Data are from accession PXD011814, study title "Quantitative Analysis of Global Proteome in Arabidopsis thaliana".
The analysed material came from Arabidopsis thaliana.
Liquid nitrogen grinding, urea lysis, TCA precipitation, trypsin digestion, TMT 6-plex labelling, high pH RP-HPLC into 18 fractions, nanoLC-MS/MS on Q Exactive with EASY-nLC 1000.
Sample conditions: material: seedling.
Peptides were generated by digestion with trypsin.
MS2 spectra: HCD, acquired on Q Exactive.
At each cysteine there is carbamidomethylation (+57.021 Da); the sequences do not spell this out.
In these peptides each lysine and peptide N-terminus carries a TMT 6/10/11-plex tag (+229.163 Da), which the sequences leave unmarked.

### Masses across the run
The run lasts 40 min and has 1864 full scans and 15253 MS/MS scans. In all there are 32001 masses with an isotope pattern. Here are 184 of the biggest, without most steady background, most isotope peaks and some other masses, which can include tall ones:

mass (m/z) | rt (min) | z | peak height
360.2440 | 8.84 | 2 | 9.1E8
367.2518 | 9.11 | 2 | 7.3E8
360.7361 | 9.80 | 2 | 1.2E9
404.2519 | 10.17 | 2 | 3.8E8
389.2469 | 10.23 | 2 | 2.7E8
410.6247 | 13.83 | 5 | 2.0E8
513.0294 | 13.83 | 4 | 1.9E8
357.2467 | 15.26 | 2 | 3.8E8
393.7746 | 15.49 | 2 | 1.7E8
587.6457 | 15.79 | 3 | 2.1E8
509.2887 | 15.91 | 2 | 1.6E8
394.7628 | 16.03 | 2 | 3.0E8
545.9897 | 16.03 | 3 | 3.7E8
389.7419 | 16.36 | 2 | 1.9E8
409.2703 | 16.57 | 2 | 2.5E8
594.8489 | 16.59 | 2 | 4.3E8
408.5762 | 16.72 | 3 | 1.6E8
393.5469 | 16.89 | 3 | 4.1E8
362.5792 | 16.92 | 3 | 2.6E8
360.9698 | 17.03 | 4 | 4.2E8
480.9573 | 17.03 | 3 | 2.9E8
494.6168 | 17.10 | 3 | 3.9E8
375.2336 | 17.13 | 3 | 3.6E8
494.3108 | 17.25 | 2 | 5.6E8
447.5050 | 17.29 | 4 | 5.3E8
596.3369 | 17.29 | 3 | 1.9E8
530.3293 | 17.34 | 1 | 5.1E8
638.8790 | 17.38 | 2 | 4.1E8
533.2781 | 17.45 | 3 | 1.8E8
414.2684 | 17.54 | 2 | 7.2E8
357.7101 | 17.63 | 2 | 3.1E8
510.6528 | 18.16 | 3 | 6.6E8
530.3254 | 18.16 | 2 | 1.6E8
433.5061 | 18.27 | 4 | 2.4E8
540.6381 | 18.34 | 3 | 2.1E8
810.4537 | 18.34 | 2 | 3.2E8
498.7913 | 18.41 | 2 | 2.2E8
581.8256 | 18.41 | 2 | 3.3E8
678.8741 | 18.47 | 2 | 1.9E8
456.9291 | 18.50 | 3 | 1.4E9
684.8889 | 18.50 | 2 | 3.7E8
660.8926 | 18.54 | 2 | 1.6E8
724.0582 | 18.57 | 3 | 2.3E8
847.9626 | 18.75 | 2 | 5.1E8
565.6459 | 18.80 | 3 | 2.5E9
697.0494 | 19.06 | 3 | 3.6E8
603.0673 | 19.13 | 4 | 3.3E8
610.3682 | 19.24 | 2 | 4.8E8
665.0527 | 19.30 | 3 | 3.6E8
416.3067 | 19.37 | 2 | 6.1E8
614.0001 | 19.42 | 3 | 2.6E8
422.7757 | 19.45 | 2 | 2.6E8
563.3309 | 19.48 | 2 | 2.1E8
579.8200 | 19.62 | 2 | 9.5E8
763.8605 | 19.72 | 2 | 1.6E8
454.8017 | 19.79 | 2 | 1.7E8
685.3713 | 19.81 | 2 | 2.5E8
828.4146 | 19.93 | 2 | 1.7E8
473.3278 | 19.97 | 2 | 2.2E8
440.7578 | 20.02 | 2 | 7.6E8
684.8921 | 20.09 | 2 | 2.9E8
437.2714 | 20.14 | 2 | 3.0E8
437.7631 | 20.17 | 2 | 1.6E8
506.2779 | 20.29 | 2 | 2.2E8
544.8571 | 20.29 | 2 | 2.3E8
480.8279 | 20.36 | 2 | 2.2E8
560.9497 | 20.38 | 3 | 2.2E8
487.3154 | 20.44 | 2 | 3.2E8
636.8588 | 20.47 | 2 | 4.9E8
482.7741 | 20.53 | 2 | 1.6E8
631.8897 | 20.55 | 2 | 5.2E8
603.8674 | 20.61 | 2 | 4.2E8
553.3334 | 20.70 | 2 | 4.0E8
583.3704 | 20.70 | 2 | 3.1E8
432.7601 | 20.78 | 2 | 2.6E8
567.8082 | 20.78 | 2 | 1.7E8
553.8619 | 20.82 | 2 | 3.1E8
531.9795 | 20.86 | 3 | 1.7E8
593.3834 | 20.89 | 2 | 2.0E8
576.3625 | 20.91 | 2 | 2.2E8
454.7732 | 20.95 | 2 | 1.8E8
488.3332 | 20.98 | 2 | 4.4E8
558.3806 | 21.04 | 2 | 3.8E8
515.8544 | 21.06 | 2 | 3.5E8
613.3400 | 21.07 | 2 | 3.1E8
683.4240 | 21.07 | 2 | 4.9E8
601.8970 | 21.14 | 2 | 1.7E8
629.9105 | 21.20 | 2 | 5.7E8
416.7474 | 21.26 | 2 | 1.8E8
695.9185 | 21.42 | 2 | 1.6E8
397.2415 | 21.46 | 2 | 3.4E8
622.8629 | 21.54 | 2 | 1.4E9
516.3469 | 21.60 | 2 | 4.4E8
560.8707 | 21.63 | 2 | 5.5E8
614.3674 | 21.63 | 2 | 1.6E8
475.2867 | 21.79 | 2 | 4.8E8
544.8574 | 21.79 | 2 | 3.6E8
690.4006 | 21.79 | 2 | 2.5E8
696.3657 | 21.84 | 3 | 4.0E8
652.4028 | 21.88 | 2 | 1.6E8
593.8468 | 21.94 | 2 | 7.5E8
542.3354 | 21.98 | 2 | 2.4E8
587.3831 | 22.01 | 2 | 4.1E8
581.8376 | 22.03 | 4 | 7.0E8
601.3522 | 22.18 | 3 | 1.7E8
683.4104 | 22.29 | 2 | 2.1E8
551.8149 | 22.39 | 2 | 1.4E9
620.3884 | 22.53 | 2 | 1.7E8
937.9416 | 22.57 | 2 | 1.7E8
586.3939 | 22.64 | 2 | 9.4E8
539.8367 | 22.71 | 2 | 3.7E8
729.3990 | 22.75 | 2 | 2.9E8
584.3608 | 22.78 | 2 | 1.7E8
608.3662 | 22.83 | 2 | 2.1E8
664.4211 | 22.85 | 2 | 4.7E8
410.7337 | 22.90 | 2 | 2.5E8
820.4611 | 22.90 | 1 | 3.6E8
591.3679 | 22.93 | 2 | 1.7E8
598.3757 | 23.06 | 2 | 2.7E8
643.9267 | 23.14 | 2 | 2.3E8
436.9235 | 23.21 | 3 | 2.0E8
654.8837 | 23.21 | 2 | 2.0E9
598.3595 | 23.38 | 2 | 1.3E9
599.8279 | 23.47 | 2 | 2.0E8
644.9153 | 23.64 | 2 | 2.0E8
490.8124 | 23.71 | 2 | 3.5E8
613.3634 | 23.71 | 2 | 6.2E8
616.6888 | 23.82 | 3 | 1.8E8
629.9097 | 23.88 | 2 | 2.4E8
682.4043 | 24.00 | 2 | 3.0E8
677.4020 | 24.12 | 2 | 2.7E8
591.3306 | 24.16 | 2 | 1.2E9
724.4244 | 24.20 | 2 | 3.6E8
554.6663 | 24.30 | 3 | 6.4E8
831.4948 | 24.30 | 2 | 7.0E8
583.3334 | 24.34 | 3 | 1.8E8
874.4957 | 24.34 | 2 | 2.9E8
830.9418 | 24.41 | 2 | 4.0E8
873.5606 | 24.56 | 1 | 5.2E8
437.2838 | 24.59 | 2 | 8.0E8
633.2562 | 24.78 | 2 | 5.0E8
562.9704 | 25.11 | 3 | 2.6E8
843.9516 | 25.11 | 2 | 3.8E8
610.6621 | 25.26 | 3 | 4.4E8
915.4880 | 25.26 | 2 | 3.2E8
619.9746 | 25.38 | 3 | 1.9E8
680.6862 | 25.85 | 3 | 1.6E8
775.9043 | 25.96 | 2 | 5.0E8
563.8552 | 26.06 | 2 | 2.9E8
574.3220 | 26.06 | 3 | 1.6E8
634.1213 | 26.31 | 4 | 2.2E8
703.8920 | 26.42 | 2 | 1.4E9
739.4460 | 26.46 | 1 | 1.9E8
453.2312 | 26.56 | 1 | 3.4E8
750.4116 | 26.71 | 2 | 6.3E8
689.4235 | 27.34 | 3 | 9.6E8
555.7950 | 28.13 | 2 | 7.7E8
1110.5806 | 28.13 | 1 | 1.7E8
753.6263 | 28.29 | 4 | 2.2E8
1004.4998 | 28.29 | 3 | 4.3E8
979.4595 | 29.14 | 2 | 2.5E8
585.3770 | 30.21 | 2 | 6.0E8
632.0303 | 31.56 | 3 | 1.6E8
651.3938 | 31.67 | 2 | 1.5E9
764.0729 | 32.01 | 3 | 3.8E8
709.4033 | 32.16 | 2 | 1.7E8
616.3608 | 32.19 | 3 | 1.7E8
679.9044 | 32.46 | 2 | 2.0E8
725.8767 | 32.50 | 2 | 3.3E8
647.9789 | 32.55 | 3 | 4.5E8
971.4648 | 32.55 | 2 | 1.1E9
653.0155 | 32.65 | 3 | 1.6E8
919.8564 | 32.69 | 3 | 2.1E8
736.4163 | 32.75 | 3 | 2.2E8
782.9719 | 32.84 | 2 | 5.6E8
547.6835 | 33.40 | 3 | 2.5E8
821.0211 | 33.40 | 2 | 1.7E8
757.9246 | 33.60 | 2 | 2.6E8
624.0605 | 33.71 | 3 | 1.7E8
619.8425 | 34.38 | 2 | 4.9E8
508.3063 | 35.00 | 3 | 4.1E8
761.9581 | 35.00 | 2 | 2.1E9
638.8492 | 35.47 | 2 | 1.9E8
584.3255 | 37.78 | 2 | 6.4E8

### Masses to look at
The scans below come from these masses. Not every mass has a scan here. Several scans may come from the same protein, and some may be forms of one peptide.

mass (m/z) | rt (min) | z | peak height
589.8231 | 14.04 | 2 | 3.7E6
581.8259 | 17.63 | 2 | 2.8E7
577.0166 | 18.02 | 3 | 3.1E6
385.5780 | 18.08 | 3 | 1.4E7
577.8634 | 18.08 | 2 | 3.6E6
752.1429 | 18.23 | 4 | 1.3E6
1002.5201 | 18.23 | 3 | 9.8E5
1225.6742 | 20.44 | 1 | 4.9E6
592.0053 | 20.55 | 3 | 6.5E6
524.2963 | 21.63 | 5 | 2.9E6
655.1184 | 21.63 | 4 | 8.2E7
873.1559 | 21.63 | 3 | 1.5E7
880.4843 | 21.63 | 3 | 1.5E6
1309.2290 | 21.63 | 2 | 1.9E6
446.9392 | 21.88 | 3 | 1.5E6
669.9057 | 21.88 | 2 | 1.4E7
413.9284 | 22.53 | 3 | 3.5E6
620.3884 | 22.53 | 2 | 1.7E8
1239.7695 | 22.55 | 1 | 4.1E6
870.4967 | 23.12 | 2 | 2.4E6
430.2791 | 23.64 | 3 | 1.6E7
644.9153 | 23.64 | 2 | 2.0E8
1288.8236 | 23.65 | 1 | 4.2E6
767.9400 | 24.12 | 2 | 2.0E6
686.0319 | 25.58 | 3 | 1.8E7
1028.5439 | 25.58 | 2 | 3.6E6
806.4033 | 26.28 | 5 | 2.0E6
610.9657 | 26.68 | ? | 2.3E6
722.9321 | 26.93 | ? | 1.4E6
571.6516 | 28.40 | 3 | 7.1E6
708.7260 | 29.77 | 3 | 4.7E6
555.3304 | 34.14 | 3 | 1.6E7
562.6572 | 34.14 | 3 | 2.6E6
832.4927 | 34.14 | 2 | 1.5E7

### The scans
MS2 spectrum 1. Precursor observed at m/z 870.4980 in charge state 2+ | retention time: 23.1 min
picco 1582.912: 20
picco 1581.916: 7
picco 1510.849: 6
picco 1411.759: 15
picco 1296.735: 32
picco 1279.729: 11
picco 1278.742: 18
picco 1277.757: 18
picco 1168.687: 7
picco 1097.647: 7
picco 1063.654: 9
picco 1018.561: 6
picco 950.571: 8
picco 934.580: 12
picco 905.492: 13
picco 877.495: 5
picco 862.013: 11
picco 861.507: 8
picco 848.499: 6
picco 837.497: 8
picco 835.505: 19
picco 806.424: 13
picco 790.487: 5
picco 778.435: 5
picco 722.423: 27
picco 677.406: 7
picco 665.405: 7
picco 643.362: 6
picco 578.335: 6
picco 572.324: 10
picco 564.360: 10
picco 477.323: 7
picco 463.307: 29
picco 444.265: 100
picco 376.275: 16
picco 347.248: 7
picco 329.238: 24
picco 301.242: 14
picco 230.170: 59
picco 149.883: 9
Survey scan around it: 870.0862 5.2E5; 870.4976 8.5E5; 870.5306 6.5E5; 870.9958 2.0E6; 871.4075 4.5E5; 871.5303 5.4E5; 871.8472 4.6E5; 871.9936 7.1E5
Candidates, best first:
#1 VN[Deamidated]QAYVIGTSTK | 0.99
Interpreted peaks: 230.170 (whole tag), 301.242 (a(1)), 329.238 (b(1)), 376.275 (y(1)), 444.265 (b(2)), 477.323 (y(2)), 564.360 (y(3)), 572.324 (b(3)), 643.362 (b(4)), 665.405 (y(4)), 722.423 (y(5)), 778.435 (a(5)), 806.424 (b(5)), 835.505 (y(6)), 877.495 (a(6)), 905.492 (b(6)), 934.580 (y(7)), 1097.647 (y(8)), 1168.687 (y(9)), 1296.735 (y(10)), 1411.759 (y(11))

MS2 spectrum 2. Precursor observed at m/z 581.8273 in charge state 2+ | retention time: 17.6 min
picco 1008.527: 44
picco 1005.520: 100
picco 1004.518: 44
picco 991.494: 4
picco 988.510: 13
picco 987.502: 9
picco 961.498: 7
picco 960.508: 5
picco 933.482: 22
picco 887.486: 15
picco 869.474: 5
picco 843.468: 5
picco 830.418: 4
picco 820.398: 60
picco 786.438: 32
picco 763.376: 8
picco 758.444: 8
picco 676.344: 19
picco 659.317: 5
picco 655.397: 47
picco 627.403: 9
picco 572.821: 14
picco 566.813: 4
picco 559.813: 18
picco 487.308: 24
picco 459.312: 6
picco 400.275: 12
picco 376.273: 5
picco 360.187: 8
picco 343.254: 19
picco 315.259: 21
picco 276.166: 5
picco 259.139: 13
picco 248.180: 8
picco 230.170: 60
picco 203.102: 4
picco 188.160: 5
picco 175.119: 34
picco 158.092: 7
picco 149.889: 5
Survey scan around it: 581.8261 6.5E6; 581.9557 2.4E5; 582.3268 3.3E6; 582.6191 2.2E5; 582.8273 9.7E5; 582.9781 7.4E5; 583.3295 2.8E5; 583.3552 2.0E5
Candidates, best first:
#1 IGSPAMTTR | 0.99
Interpreted peaks: 158.092 (y(1)-NH3), 175.119 (y(1)), 203.102 (internal TT), 230.170 (whole tag), 259.139 (y(2)-NH3), 276.166 (y(2)), 315.259 (a(1)), 343.254 (b(1)), 360.187 (y(3)-NH3), 400.275 (b(2)), 459.312 (a(3)), 487.308 (b(3)), 572.821 (precursor-H2O++), 627.403 (a(5)), 655.397 (b(5)), 659.317 (y(6)-NH3), 676.344 (y(6)), 758.444 (a(6)), 763.376 (y(7)), 786.438 (b(6)), 820.398 (y(8)), 869.474 (b(7)-H2O), 887.486 (b(7))

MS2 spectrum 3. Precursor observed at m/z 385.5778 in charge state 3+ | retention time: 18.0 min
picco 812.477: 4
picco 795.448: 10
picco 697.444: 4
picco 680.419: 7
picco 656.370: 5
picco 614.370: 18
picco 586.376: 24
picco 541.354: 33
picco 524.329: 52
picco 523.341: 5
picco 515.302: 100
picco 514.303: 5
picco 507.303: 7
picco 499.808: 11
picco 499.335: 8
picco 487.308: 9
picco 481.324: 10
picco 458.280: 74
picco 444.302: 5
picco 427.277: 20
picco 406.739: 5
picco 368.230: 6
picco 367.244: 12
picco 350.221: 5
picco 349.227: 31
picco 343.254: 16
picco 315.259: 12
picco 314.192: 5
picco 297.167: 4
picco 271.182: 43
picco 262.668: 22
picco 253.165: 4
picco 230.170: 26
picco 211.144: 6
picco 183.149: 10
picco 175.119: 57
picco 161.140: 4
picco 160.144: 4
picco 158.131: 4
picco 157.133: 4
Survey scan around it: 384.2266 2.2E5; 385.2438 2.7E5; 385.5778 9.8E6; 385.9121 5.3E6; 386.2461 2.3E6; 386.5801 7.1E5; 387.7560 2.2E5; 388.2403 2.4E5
Candidates, best first:
#1 IN[Deamidated]GVPLRR | 0.99
Interpreted peaks: 175.119 (y(1)), 183.149 (internal PL-CO), 211.144 (internal PL), 230.170 (whole tag), 262.668 (y(4)-NH3++), 271.182 (y(4)++), 314.192 (y(2)-NH3), 315.259 (a(1)), 343.254 (b(1)), 349.227 (y(6)++), 367.244 (internal PLR), 406.739 (y(7)++), 427.277 (y(3)-NH3), 444.302 (y(3)), 458.280 (b(2)), 487.308 (a(3)), 515.302 (b(3)), 524.329 (y(4)-NH3), 541.354 (y(4)), 586.376 (a(4)), 614.370 (b(4)), 680.419 (y(6)-NH3), 697.444 (y(6)), 795.448 (y(7)-NH3), 812.477 (y(7))

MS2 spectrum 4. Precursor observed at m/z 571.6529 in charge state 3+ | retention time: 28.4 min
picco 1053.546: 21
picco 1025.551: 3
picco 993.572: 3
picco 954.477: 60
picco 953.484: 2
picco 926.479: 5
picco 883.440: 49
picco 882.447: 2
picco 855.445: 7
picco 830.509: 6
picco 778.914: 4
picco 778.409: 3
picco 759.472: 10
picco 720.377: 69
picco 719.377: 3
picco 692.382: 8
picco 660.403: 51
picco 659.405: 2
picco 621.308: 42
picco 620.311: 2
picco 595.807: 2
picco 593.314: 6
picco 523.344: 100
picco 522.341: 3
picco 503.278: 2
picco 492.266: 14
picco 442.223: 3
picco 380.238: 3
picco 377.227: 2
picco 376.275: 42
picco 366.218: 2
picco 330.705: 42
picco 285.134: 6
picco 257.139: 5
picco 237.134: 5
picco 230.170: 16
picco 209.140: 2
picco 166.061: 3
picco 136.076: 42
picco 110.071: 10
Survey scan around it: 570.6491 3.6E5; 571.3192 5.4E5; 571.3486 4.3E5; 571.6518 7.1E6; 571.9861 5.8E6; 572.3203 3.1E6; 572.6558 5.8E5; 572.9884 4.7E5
Candidates, best first:
#1 FDEVYAVHFK | 0.99
Interpreted peaks: 110.071 (immonium H), 136.076 (immonium Y), 209.140 (internal VH-CO), 230.170 (whole tag), 237.134 (internal VH), 257.139 (internal HF-CO), 285.134 (internal HF), 330.705 (y(3)++), 376.275 (y(1)), 380.238 (y(4)++), 492.266 (b(2)), 523.344 (y(2)), 593.314 (a(3)), 595.807 (b(8)++), 621.308 (b(3)), 660.403 (y(3)), 692.382 (a(4)), 720.377 (b(4)), 759.472 (y(4)), 830.509 (y(5)), 855.445 (a(5)), 883.440 (b(5)), 926.479 (a(6)), 954.477 (b(6)), 993.572 (y(6)), 1025.551 (a(7)), 1053.546 (b(7))

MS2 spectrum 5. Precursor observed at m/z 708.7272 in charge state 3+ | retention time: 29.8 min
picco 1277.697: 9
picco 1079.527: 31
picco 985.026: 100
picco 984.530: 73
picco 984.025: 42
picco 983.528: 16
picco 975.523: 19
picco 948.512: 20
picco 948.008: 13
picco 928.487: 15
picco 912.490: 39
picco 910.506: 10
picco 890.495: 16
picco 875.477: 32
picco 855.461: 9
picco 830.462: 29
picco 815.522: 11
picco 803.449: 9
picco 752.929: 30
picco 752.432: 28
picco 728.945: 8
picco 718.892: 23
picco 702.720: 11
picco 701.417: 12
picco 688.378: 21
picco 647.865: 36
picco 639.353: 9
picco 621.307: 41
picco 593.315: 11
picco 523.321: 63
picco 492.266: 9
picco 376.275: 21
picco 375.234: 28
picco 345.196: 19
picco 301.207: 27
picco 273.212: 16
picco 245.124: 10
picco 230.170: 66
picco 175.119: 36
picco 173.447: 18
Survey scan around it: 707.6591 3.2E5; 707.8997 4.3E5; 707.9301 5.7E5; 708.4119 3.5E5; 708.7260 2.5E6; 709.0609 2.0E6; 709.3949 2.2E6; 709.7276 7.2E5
Candidates, best first:
#1 DFEPFVDKPALTMR | 0.90
Interpreted peaks: 175.119 (y(1)), 230.170 (whole tag), 345.196 (b(1)), 492.266 (b(2)), 523.321 (y(7)++), 593.315 (a(3)), 621.307 (b(3)), 688.378 (y(6)), 702.720 (precursor-H2O+++), 718.892 (b(8)++), 752.432 (y(11)++), 752.929 (y(11)++ isotope), 975.523 (b(13)++), 1079.527 (b(7))

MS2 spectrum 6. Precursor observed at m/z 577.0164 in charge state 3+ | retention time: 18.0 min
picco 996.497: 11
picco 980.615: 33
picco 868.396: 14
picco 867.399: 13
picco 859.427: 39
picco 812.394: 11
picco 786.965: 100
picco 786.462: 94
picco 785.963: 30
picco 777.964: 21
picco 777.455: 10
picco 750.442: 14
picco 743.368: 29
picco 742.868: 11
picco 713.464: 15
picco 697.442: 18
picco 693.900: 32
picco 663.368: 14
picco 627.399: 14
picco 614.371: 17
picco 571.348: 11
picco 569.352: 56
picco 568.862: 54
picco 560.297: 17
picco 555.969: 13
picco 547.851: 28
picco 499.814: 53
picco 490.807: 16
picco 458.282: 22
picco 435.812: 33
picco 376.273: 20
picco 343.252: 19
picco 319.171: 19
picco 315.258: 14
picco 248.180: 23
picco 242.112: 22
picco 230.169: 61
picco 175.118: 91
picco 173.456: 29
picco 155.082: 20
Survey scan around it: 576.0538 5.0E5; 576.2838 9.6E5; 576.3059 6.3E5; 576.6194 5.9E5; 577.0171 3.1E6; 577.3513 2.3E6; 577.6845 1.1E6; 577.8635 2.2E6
Candidates, best first:
#1 IGLKPATNTAER | 0.90
Interpreted peaks: 175.118 (y(1)), 230.169 (whole tag), 315.258 (a(1)), 343.252 (b(1)), 435.812 (b(4)++), 571.348 (precursor-NH3+++), 627.399 (b(8)++), 693.900 (y(11)++), 777.964 (b(11)++), 859.427 (y(8))

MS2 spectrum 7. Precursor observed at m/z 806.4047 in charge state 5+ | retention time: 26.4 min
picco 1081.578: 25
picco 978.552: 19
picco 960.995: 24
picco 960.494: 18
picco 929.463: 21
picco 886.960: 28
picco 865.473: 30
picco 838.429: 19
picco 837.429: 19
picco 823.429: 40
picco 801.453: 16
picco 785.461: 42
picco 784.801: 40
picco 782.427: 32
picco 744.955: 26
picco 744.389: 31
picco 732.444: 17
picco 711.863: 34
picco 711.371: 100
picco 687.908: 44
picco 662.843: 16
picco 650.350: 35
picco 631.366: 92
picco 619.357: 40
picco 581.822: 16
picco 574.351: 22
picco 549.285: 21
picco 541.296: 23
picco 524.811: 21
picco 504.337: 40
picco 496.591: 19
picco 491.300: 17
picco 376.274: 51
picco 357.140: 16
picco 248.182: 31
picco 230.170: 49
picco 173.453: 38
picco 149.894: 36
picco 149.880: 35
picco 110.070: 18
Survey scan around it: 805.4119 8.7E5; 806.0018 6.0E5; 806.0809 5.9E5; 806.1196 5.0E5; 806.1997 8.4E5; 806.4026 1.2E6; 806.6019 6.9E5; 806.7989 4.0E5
Candidates, best first:
#1 TKETDEHMGWVFPGSDTEVPGADPDHLN[Deamidated]GAK isolated at M+2 | 0.90
Interpreted peaks: 110.070 (immonium H), 230.170 (whole tag), 357.140 (internal PGSD), 376.274 (y(1)), 496.591 (b(9)+++), 504.337 (y(3)), 541.296 (y(8)++), 581.822 (b(6)++), 619.357 (y(4)), 650.350 (b(7)++), 662.843 (y(11)++), 711.371 (y(12)++), 732.444 (y(5)), 744.389 (b(9)++), 837.429 (b(10)++), 886.960 (b(11)++), 960.494 (b(12)++), 960.995 (b(12)++ isotope), 1081.578 (y(8))

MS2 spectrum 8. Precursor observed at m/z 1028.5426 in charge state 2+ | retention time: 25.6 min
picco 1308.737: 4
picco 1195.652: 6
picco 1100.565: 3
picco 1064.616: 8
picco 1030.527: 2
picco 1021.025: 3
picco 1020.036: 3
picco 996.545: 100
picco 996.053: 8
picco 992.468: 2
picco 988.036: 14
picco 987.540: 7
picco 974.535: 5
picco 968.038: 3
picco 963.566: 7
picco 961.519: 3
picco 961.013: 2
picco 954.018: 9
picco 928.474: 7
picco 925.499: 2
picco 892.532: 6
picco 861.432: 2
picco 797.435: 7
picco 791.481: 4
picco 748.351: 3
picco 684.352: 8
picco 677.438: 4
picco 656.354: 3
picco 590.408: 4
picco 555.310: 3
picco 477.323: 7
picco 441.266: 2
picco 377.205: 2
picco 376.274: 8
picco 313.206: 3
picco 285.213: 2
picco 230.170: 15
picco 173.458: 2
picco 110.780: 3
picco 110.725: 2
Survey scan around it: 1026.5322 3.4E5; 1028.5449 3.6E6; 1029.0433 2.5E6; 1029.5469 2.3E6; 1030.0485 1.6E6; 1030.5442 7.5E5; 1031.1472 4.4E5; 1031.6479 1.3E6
Candidates, best first:
#1 M[Oxidation]QNELMTATNSLTK | 0.99
Interpreted peaks: 230.170 (whole tag), 376.274 (y(1)), 377.205 (b(1)), 441.266 (b(2)-CH4SO), 477.323 (y(2)), 555.310 (b(3)-CH4SO), 590.408 (y(3)), 677.438 (y(4)), 684.352 (b(4)-CH4SO), 748.351 (b(4)), 791.481 (y(5)), 797.435 (b(5)-CH4SO), 861.432 (b(5)), 892.532 (y(6)), 928.474 (b(6)-CH4SO), 963.566 (y(7)), 992.468 (b(6)), 996.545 (precursor-CH4SO++), 1020.036 (precursor-NH3++), 1064.616 (y(8)), 1100.565 (b(8)-CH4SO), 1195.652 (y(9)), 1308.737 (y(10))

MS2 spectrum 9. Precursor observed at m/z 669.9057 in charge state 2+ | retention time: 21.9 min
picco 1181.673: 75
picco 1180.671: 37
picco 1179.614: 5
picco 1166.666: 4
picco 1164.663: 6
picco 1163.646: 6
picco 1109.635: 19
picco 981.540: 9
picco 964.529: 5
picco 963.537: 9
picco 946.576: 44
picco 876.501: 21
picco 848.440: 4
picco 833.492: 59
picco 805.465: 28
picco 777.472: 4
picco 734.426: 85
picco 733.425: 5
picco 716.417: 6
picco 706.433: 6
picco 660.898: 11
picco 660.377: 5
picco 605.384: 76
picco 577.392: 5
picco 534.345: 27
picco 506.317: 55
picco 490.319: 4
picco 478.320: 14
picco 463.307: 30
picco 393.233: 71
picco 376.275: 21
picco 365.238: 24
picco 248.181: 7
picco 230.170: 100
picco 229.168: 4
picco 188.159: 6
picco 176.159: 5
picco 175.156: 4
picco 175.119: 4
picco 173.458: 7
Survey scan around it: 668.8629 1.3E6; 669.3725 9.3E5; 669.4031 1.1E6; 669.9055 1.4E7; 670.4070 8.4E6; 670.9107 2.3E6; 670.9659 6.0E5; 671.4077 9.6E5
Candidates, best first:
#1 YIVEAASK | 0.99
Interpreted peaks: 230.170 (whole tag), 365.238 (a(1)), 376.275 (y(1)), 393.233 (b(1)), 463.307 (y(2)), 478.320 (a(2)), 506.317 (b(2)), 534.345 (y(3)), 577.392 (a(3)), 605.384 (b(3)), 660.898 (precursor-H2O++), 706.433 (a(4)), 716.417 (b(4)-H2O), 734.426 (b(4)), 777.472 (a(5)), 805.465 (b(5)), 833.492 (y(6)), 876.501 (b(6)), 946.576 (y(7)), 963.537 (b(7))

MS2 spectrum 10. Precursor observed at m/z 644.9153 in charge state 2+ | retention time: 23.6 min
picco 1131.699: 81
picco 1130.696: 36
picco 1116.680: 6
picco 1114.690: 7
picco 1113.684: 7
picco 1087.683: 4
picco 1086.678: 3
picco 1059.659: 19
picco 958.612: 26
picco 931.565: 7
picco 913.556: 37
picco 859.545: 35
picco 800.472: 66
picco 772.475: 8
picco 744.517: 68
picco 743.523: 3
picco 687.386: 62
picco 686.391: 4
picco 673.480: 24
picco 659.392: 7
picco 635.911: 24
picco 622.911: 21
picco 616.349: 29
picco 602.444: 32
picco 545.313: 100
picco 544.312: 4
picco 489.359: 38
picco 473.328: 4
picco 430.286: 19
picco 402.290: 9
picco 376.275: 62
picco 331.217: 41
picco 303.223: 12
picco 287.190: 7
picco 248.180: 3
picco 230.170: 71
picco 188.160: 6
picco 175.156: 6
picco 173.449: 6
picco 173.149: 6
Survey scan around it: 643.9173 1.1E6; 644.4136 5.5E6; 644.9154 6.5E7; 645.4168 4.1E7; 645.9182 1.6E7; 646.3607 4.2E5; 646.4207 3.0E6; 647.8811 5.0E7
Candidates, best first:
#1 TVDAALIK | 0.99
Interpreted peaks: 230.170 (whole tag), 303.223 (a(1)), 331.217 (b(1)), 376.275 (y(1)), 402.290 (a(2)), 430.286 (b(2)), 489.359 (y(2)), 545.313 (b(3)), 602.444 (y(3)), 616.349 (b(4)), 635.911 (precursor-H2O++), 659.392 (a(5)), 673.480 (y(4)), 687.386 (b(5)), 744.517 (y(5)), 772.475 (a(6)), 800.472 (b(6)), 859.545 (y(6)), 913.556 (b(7)), 958.612 (y(7))

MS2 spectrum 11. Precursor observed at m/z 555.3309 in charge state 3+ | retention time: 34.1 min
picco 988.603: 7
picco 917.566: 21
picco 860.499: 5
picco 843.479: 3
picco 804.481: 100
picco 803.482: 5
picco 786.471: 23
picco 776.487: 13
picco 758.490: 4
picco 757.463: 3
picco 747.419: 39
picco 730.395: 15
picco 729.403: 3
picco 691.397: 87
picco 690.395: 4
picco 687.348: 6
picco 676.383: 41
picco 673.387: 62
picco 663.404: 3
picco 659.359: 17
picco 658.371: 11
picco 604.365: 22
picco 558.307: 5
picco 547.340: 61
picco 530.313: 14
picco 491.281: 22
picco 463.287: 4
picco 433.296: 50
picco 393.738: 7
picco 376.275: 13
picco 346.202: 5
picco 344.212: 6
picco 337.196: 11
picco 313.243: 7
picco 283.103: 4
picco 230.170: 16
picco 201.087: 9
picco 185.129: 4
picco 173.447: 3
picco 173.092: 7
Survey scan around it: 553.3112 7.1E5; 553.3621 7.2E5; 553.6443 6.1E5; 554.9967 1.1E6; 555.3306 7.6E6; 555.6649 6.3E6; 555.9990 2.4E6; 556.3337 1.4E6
Candidates, best first:
#1 NFLSLLAENGK | 0.99
Interpreted peaks: 173.092 (internal AE-CO), 185.129 (internal LA), 201.087 (internal AE), 230.170 (whole tag), 344.212 (b(1)), 376.275 (y(1)), 433.296 (y(2)), 463.287 (a(2)), 491.281 (b(2)), 530.313 (y(3)-NH3), 547.340 (y(3)), 604.365 (b(3)), 658.371 (y(4)-H2O), 659.359 (y(4)-NH3), 663.404 (a(4)), 673.387 (b(4)-H2O), 676.383 (y(4)), 691.397 (b(4)), 729.403 (y(5)-H2O), 730.395 (y(5)-NH3), 747.419 (y(5)), 776.487 (a(5)), 786.471 (b(5)-H2O), 804.481 (b(5)), 843.479 (y(6)-NH3), 860.499 (y(6)), 917.566 (b(6)), 988.603 (b(7))

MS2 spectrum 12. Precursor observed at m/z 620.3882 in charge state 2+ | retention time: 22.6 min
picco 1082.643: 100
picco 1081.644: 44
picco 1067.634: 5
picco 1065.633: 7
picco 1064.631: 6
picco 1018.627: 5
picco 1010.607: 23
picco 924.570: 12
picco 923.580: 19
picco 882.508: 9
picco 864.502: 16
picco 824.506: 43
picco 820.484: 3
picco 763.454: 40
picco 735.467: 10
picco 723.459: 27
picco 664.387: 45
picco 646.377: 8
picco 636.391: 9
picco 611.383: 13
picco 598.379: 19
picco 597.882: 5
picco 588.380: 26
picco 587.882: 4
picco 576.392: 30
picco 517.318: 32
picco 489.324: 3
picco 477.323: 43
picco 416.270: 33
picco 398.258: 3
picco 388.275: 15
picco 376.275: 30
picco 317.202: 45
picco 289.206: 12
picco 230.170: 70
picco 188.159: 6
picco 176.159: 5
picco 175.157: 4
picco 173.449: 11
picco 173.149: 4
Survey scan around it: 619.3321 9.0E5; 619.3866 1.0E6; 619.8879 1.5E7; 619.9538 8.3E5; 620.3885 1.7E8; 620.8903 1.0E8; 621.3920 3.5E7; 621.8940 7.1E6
Candidates, best first:
#1 SVTFVTK | 0.99
Interpreted peaks: 230.170 (whole tag), 289.206 (a(1)), 317.202 (b(1)), 376.275 (y(1)), 388.275 (a(2)), 398.258 (b(2)-H2O), 416.270 (b(2)), 477.323 (y(2)), 489.324 (a(3)), 517.318 (b(3)), 576.392 (y(3)), 611.383 (precursor-H2O++), 636.391 (a(4)), 646.377 (b(4)-H2O), 664.387 (b(4)), 723.459 (y(4)), 763.454 (b(5)), 824.506 (y(5)), 864.502 (b(6)), 923.580 (y(6))

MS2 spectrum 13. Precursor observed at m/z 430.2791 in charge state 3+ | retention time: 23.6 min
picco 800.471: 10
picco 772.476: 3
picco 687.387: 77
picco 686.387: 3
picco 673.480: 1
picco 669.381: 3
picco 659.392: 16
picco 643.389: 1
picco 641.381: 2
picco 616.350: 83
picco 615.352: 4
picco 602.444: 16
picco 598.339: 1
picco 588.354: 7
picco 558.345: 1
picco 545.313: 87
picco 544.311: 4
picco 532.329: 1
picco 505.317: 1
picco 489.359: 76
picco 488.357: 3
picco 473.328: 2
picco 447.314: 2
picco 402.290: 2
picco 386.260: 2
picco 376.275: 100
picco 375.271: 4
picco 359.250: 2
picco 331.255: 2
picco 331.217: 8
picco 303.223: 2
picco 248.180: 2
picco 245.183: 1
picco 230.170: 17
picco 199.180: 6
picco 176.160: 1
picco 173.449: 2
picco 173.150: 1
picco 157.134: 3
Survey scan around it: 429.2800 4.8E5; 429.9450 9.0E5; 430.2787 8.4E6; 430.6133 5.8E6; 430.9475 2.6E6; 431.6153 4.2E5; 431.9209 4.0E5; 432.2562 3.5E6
Same neutral mass as scan 10, in a different charge state and at about the same time. Shared peaks include scan 10's b(3), b(4), b(5), b(6), y(1), y(2), y(3) and y(4).
Candidates, best first:
#1 TVDAALIK | 0.99
Interpreted peaks: 230.170 (whole tag), 245.183 (y(2)++), 303.223 (a(1)), 331.217 (b(1)), 359.250 (y(1)-NH3), 376.275 (y(1)), 402.290 (a(2)), 489.359 (y(2)), 545.313 (b(3)), 588.354 (a(4)), 598.339 (b(4)-H2O), 602.444 (y(3)), 616.350 (b(4)), 659.392 (a(5)), 669.381 (b(5)-H2O), 673.480 (y(4)), 687.387 (b(5)), 772.476 (a(6)), 800.471 (b(6))

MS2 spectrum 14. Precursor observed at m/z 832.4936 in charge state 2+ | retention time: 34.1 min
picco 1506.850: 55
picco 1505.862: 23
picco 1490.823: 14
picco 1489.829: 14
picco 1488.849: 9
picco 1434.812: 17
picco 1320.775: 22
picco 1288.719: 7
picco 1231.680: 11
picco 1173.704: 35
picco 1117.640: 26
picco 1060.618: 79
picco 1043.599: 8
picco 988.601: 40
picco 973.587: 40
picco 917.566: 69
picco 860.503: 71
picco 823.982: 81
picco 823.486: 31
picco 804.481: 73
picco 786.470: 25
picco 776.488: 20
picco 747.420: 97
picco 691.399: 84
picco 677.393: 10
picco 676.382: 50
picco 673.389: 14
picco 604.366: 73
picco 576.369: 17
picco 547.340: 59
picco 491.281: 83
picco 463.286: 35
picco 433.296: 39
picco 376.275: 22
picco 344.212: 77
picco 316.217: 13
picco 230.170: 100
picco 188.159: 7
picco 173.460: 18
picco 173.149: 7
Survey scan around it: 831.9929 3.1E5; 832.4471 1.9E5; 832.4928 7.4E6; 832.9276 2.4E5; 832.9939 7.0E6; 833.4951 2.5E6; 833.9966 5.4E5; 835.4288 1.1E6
Same neutral mass as scan 11, in a different charge state and at about the same time. Recurring here: scan 11's b(6), b(7), y(1), y(2), y(3), y(4), y(5) and y(6).
Candidates, best first:
#1 NFLSLLAENGK | 0.99
Interpreted peaks: 230.170 (whole tag), 316.217 (a(1)), 344.212 (b(1)), 376.275 (y(1)), 433.296 (y(2)), 463.286 (a(2)), 491.281 (b(2)), 547.340 (y(3)), 576.369 (a(3)), 604.366 (b(3)), 673.389 (b(4)-H2O), 676.382 (y(4)), 691.399 (b(4)), 747.420 (y(5)), 776.488 (a(5)), 786.470 (b(5)-H2O), 804.481 (b(5)), 823.486 (precursor-H2O++), 823.982 (precursor-NH3++), 860.503 (y(6)), 917.566 (b(6)), 973.587 (y(7)), 988.601 (b(7)), 1043.599 (y(8)-NH3), 1060.618 (y(8)), 1117.640 (b(8)), 1173.704 (y(9)), 1231.680 (b(9)), 1288.719 (b(10)), 1320.775 (y(10))

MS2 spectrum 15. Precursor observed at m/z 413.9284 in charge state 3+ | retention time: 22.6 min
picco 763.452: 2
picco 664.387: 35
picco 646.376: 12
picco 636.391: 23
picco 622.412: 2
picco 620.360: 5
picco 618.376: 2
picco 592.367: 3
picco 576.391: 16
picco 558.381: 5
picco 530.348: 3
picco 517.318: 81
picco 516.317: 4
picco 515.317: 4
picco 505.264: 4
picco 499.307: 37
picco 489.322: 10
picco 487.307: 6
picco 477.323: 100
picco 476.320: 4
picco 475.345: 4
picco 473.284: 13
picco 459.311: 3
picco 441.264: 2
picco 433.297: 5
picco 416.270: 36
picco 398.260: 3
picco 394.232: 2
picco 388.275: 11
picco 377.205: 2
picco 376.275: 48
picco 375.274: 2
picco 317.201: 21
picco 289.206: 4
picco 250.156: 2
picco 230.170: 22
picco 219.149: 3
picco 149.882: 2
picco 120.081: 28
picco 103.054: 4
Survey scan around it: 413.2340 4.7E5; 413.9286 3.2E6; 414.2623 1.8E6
Same neutral mass as scan 12, at another charge and at about the same time. Shared peaks include scan 12's b(1), b(2), b(3), b(4), b(5), y(1), y(2) and y(3).
Candidates, best first:
#1 SVTFVTK | 0.99
Interpreted peaks: 120.081 (immonium F), 230.170 (whole tag), 289.206 (a(1)), 317.201 (b(1)), 376.275 (y(1)), 388.275 (a(2)), 398.260 (b(2)-H2O), 416.270 (b(2)), 459.311 (y(2)-H2O), 477.323 (y(2)), 489.322 (a(3)), 499.307 (b(3)-H2O), 517.318 (b(3)), 558.381 (y(3)-H2O), 576.391 (y(3)), 636.391 (a(4)), 646.376 (b(4)-H2O), 664.387 (b(4)), 763.452 (b(5))

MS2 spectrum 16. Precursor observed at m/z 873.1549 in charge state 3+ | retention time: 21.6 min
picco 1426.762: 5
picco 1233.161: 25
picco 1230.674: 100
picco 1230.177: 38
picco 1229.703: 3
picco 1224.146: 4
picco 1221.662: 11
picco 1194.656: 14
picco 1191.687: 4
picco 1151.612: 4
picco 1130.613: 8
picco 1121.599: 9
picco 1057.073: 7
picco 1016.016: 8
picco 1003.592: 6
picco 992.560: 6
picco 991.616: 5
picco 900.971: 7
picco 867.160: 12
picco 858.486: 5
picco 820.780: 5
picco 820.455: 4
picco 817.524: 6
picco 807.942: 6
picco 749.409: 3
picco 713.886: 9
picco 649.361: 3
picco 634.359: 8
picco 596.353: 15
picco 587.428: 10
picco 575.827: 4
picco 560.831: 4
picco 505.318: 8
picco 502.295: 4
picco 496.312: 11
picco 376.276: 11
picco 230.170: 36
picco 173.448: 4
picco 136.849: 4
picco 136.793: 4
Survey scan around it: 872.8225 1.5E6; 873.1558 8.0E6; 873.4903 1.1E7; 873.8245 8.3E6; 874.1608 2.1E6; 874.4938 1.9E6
Candidates, best first:
#1 KTEGEFFEAEKEEK | 0.99
Interpreted peaks: 230.170 (whole tag), 376.276 (y(1)), 496.312 (y(4)++), 502.295 (b(5)++), 505.318 (y(2)), 560.831 (y(5)++), 575.827 (b(6)++), 587.428 (b(1)), 596.353 (y(6)++), 634.359 (y(3)), 649.361 (b(7)++), 713.886 (b(8)++), 749.409 (b(9)++), 807.942 (y(9)++), 817.524 (b(3)), 867.160 (precursor-H2O+++), 900.971 (y(11)++), 991.616 (y(4)), 992.560 (b(11)++), 1003.592 (b(5)), 1016.016 (y(13)++), 1057.073 (b(12)++), 1121.599 (b(13)++), 1191.687 (y(6)), 1426.762 (b(8))

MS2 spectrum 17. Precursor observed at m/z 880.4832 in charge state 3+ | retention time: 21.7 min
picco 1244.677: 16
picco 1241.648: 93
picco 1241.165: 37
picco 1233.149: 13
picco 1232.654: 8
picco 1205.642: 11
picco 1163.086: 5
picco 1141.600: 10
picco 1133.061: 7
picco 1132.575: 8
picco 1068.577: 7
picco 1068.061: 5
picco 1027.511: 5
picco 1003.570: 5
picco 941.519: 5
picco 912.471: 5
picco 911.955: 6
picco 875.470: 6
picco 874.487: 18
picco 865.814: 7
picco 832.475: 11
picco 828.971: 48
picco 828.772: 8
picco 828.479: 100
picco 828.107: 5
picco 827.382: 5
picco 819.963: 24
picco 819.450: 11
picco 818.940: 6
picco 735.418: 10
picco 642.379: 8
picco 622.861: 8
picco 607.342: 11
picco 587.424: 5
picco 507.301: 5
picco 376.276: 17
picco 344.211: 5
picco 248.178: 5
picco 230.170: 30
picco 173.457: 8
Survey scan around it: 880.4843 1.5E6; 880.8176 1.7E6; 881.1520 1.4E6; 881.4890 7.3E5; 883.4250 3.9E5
Candidates, best first:
#1 KTEGEFFEAEKEEK with a sodium ion in place of a proton (+21.982 Da); the site is not settled | 0.40
Interpreted peaks: 230.170 (whole tag), 376.276 (y(1)), 587.424 (b(1)), 607.342 (y(6)++), 818.940 (y(9)++), 874.487 (precursor-H2O+++), 911.955 (y(11)++), 1003.570 (b(5)), 1068.061 (b(12)++), 1132.575 (b(13)++)

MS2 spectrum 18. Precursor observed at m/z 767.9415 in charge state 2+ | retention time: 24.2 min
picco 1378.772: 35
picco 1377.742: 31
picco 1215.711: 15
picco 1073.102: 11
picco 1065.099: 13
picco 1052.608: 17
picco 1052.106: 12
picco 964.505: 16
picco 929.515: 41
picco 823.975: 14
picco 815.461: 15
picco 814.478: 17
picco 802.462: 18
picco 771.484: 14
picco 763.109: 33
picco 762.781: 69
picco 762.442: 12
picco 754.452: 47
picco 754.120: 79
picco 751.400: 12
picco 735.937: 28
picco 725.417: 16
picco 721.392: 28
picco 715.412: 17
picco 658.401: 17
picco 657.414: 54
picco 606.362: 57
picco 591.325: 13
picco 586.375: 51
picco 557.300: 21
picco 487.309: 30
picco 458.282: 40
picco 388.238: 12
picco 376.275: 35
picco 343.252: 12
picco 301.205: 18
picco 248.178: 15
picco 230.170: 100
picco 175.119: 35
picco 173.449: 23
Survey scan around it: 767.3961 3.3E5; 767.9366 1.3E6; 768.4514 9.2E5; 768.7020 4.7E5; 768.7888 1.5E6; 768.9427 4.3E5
Candidates, best first:
#1 IDISGVN[Deamidated]TEK | 0.99
Interpreted peaks: 230.170 (whole tag), 343.252 (b(1)), 376.275 (y(1)), 458.282 (b(2)), 487.309 (y(2)-H2O), 606.362 (y(3)), 658.401 (b(4)), 715.412 (b(5)), 721.392 (y(4)), 802.462 (y(5)-H2O), 814.478 (b(6)), 929.515 (b(7)), 964.505 (y(7))

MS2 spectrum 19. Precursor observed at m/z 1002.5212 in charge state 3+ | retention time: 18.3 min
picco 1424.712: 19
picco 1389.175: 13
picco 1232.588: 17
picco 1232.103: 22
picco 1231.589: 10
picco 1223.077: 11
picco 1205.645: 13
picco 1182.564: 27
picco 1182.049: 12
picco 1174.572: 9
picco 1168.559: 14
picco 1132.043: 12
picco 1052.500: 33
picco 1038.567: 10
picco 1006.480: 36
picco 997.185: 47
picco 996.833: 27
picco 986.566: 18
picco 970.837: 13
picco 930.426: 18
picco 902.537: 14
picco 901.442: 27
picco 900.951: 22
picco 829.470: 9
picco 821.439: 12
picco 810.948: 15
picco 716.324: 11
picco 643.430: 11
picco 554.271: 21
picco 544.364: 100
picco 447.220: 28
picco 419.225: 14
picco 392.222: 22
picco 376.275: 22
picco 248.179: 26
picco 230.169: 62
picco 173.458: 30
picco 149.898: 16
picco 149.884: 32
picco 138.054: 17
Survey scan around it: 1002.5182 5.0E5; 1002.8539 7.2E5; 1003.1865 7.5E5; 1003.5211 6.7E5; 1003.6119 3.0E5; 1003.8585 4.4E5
Candidates, best first:
#1 GCPEQEGNLNKDSTDSATVPAK | 0.90
Interpreted peaks: 230.169 (whole tag), 376.275 (y(1)), 419.225 (a(2)), 447.220 (b(2)), 544.364 (y(3)), 643.430 (y(4)), 900.951 (b(12)++), 902.537 (y(7)), 930.426 (b(6)), 996.833 (precursor-NH3+++), 1038.567 (y(16)++), 1052.500 (b(15)++), 1182.049 (b(18)++), 1205.645 (y(10)), 1223.077 (b(19)-NH3++), 1231.589 (b(19)++)

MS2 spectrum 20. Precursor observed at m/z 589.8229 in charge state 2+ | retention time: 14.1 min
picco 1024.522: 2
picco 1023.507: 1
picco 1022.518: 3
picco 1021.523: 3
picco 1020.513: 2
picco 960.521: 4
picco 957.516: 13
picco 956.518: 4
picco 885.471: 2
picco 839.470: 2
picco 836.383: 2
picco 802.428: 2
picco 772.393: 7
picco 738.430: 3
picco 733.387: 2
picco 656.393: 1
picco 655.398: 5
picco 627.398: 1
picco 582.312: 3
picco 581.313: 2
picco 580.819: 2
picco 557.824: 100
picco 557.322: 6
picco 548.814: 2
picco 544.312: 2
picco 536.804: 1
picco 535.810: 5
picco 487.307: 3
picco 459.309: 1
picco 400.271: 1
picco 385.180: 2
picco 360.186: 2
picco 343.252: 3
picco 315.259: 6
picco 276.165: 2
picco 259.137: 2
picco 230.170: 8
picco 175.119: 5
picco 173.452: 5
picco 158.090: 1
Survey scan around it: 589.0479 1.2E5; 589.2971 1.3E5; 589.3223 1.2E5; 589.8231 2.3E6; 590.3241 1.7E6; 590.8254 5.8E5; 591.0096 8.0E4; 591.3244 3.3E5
Against scan 2, the neutral mass is about 15.99 Da heavier. The peaks in common include that scan's b(1), b(2), b(3), b(5), y(1) and y(2). Shifted by that mass: that scan's b(6) to 802.428, y(8) to 836.383.
Candidates, best first:
#1 IGSPAM[Oxidation]TTR | 0.99
Interpreted peaks: 158.090 (y(1)-NH3), 175.119 (y(1)), 230.170 (whole tag), 259.137 (y(2)-NH3), 276.165 (y(2)), 315.259 (a(1)), 343.252 (b(1)), 360.186 (y(3)-NH3), 400.271 (b(2)), 459.309 (a(3)), 487.307 (b(3)), 557.824 (precursor-CH4SO++), 580.819 (precursor-H2O++), 581.313 (precursor-NH3++), 627.398 (a(5)), 655.398 (b(5)), 738.430 (b(6)-CH4SO), 772.393 (y(8)-CH4SO), 802.428 (b(6)), 836.383 (y(8)), 885.471 (b(7)-H2O)

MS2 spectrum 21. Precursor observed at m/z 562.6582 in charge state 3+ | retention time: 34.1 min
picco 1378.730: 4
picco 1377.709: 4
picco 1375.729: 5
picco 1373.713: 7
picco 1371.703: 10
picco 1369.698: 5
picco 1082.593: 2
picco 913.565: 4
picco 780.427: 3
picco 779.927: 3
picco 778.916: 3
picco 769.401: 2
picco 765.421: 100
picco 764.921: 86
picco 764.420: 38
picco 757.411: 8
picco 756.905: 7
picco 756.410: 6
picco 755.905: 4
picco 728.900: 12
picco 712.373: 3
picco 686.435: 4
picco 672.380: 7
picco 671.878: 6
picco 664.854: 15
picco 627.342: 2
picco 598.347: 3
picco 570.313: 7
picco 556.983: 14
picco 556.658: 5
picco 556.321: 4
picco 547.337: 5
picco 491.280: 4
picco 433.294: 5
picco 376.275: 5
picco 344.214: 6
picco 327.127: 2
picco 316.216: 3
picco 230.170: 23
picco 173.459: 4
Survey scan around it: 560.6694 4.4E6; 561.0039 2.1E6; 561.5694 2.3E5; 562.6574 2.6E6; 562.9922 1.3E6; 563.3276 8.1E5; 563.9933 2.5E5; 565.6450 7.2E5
Candidates, best first:
#1 NFLSLLAENGK, carrying a sodium ion in place of a proton (+21.982 Da) at an undetermined site | 0.40
Interpreted peaks: 230.170 (whole tag), 316.216 (a(1)), 344.214 (b(1)), 376.275 (y(1)), 433.294 (y(2)), 491.280 (b(2)), 547.337 (y(3)), 556.658 (precursor-H2O+++), 556.983 (precursor-NH3+++), 598.347 (y(9)++), 671.878 (y(10)++), 672.380 (y(10)++ isotope), 769.401 (y(5)), 1082.593 (y(8))

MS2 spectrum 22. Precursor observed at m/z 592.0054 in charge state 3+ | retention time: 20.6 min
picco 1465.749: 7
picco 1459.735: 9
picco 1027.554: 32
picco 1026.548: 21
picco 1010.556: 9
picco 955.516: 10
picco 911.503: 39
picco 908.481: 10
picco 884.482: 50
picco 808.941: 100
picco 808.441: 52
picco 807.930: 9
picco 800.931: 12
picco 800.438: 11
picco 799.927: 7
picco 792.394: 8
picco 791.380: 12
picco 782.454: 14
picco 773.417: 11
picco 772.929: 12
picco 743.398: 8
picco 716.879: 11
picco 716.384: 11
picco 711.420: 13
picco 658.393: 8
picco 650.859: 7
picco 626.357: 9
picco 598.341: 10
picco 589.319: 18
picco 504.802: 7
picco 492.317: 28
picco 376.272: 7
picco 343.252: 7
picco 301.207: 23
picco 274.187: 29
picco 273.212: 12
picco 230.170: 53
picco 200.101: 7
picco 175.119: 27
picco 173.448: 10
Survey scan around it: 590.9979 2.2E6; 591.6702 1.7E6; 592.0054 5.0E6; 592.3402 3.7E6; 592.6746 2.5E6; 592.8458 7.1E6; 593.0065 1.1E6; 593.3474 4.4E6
Candidates, best first:
#1 LMDSDKYSK | 0.85
Interpreted peaks: 230.170 (whole tag), 343.252 (b(1)), 376.272 (y(1)), 492.317 (y(4)++), 589.319 (b(3)), 650.859 (y(7)++), 716.384 (y(8)++), 716.879 (y(8)++ isotope), 791.380 (b(5))

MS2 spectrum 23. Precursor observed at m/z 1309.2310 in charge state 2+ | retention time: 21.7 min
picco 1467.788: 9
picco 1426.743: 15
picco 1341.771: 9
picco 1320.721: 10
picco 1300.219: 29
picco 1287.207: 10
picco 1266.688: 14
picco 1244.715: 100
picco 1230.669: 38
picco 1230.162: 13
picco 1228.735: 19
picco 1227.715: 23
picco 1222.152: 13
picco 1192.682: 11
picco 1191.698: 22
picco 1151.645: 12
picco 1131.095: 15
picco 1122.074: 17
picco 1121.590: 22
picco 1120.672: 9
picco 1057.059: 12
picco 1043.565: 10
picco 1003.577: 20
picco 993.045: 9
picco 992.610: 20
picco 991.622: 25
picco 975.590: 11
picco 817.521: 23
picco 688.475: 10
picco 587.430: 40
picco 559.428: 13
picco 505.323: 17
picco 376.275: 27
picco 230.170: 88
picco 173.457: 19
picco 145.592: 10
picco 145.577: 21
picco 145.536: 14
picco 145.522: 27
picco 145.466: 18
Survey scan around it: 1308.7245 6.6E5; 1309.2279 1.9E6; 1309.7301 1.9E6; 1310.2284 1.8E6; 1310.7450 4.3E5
Same neutral mass as scan 16, at another charge and at about the same time. Shared peaks include that scan's b(5), b(8), b(12)++, b(13)++, y(1), y(2), y(4) and y(6).
Candidates, best first:
#1 KTEGEFFEAEKEEK | 0.99
Interpreted peaks: 230.170 (whole tag), 376.275 (y(1)), 505.323 (y(2)), 559.428 (a(1)), 587.430 (b(1)), 688.475 (b(2)), 817.521 (b(3)), 975.590 (a(5)), 991.622 (y(4)), 1003.577 (b(5)), 1057.059 (b(12)++), 1120.672 (y(5)), 1121.590 (b(13)++), 1191.698 (y(6)), 1300.219 (precursor-H2O++), 1320.721 (y(7)), 1426.743 (b(8)), 1467.788 (y(8))

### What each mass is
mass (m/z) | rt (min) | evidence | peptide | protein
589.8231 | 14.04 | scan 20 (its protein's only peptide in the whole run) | IGSPAM[Oxidation]TTR | SHM3 (rests on one peptide)
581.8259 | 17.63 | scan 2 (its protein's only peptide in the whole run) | IGSPAMTTR | SHM3 (rests on one peptide)
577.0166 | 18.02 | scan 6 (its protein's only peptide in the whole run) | IGLKPATNTAER | Transcription initiation factor IIE subunit beta (A0A178UVI2) (rests on one peptide)
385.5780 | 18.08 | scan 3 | IN[Deamidated]GVPLRR | RPL6A (or a close relative)
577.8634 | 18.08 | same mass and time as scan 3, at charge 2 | IN[Deamidated]GVPLRR | RPL6A (or a close relative)
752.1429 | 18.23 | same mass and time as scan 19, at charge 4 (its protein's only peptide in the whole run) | GCPEQEGNLNKDSTDSATVPAK | NCA1 (rests on one peptide)
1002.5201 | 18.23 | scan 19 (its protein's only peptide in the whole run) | GCPEQEGNLNKDSTDSATVPAK | NCA1 (rests on one peptide)
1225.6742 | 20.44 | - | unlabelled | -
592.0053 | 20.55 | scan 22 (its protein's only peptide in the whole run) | LMDSDKYSK | GDH2 (rests on one peptide)
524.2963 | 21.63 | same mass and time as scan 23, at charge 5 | KTEGEFFEAEKEEK | RPL6A (or a close relative)
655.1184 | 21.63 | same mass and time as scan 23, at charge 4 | KTEGEFFEAEKEEK | RPL6A (or a close relative)
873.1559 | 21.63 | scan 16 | KTEGEFFEAEKEEK | RPL6A (or a close relative)
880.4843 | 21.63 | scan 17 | KTEGEFFEAEKEEK with a sodium ion in place of a proton (+21.982 Da) (unlocalised) (only a guess) | RPL6A (or a close relative), if the peptide is right
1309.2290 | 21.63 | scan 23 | KTEGEFFEAEKEEK | RPL6A (or a close relative)
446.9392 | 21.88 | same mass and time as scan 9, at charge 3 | YIVEAASK | NIT1
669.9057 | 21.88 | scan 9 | YIVEAASK | NIT1
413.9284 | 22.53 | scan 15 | SVTFVTK | NIT1
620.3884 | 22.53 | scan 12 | SVTFVTK | NIT1
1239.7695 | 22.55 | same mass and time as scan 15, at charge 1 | SVTFVTK | NIT1
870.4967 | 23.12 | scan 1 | VN[Deamidated]QAYVIGTSTK | RPL6A (or a close relative)
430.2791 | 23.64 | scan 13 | TVDAALIK | RPL6A
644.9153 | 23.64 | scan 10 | TVDAALIK | RPL6A
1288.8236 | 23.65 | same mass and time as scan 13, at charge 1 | TVDAALIK | RPL6A
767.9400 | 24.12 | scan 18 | IDISGVN[Deamidated]TEK | RPL6A
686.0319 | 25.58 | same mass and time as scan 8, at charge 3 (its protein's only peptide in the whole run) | M[Oxidation]QNELMTATNSLTK | Dimethylallyl, adenosine tRNA methylthiotransferase (Q8VY70) (rests on one peptide)
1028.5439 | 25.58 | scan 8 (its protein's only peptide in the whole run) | M[Oxidation]QNELMTATNSLTK | Dimethylallyl, adenosine tRNA methylthiotransferase (Q8VY70) (rests on one peptide)
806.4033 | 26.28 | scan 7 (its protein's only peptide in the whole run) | TKETDEHMGWVFPGSDTEVPGADPDHLN[Deamidated]GAK isolated at M+2 | hypothetical protein (A0A7G2EZL9) (rests on one peptide)
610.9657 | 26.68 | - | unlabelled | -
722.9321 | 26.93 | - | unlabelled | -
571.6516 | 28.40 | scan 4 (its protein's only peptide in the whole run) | FDEVYAVHFK | hypothetical protein (A0A7G2EZL9) (rests on one peptide)
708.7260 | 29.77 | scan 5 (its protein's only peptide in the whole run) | DFEPFVDKPALTMR | hypothetical protein (A0A7G2E0B7) (rests on one peptide)
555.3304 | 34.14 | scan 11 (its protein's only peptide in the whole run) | NFLSLLAENGK | At5g13450 (rests on one peptide)
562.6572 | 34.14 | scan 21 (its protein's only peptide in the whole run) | NFLSLLAENGK + a sodium ion in place of a proton (+21.982 Da) (site open) (only a guess) | At5g13450, if the peptide is right (rests on one peptide)
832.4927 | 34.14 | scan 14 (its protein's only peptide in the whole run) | NFLSLLAENGK | At5g13450 (rests on one peptide)

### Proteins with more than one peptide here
- Scans 1, 3, 10, 13, 16, 18 and 23: 5 peptides of Large ribosomal subunit protein eL6z (RPL6A, Q9FZ76). These scans cover residues 126-155, 171-184 and 197-204 of its 233 residues. 3 of the peptides could also come from a close relative. Scan 17 may belong here too.
- Scans 4 and 7: 2 peptides of hypothetical protein (AT9943_LOCUS16128, A0A7G2EZL9). These scans cover residues 1453-1483 and 1619-1628 of its 1761 residues.
- Scans 9, 12 and 15: 2 peptides of Nitrilase 1 (NIT1, P32961). These scans cover residues 49-56 and 330-336 of its 346 residues.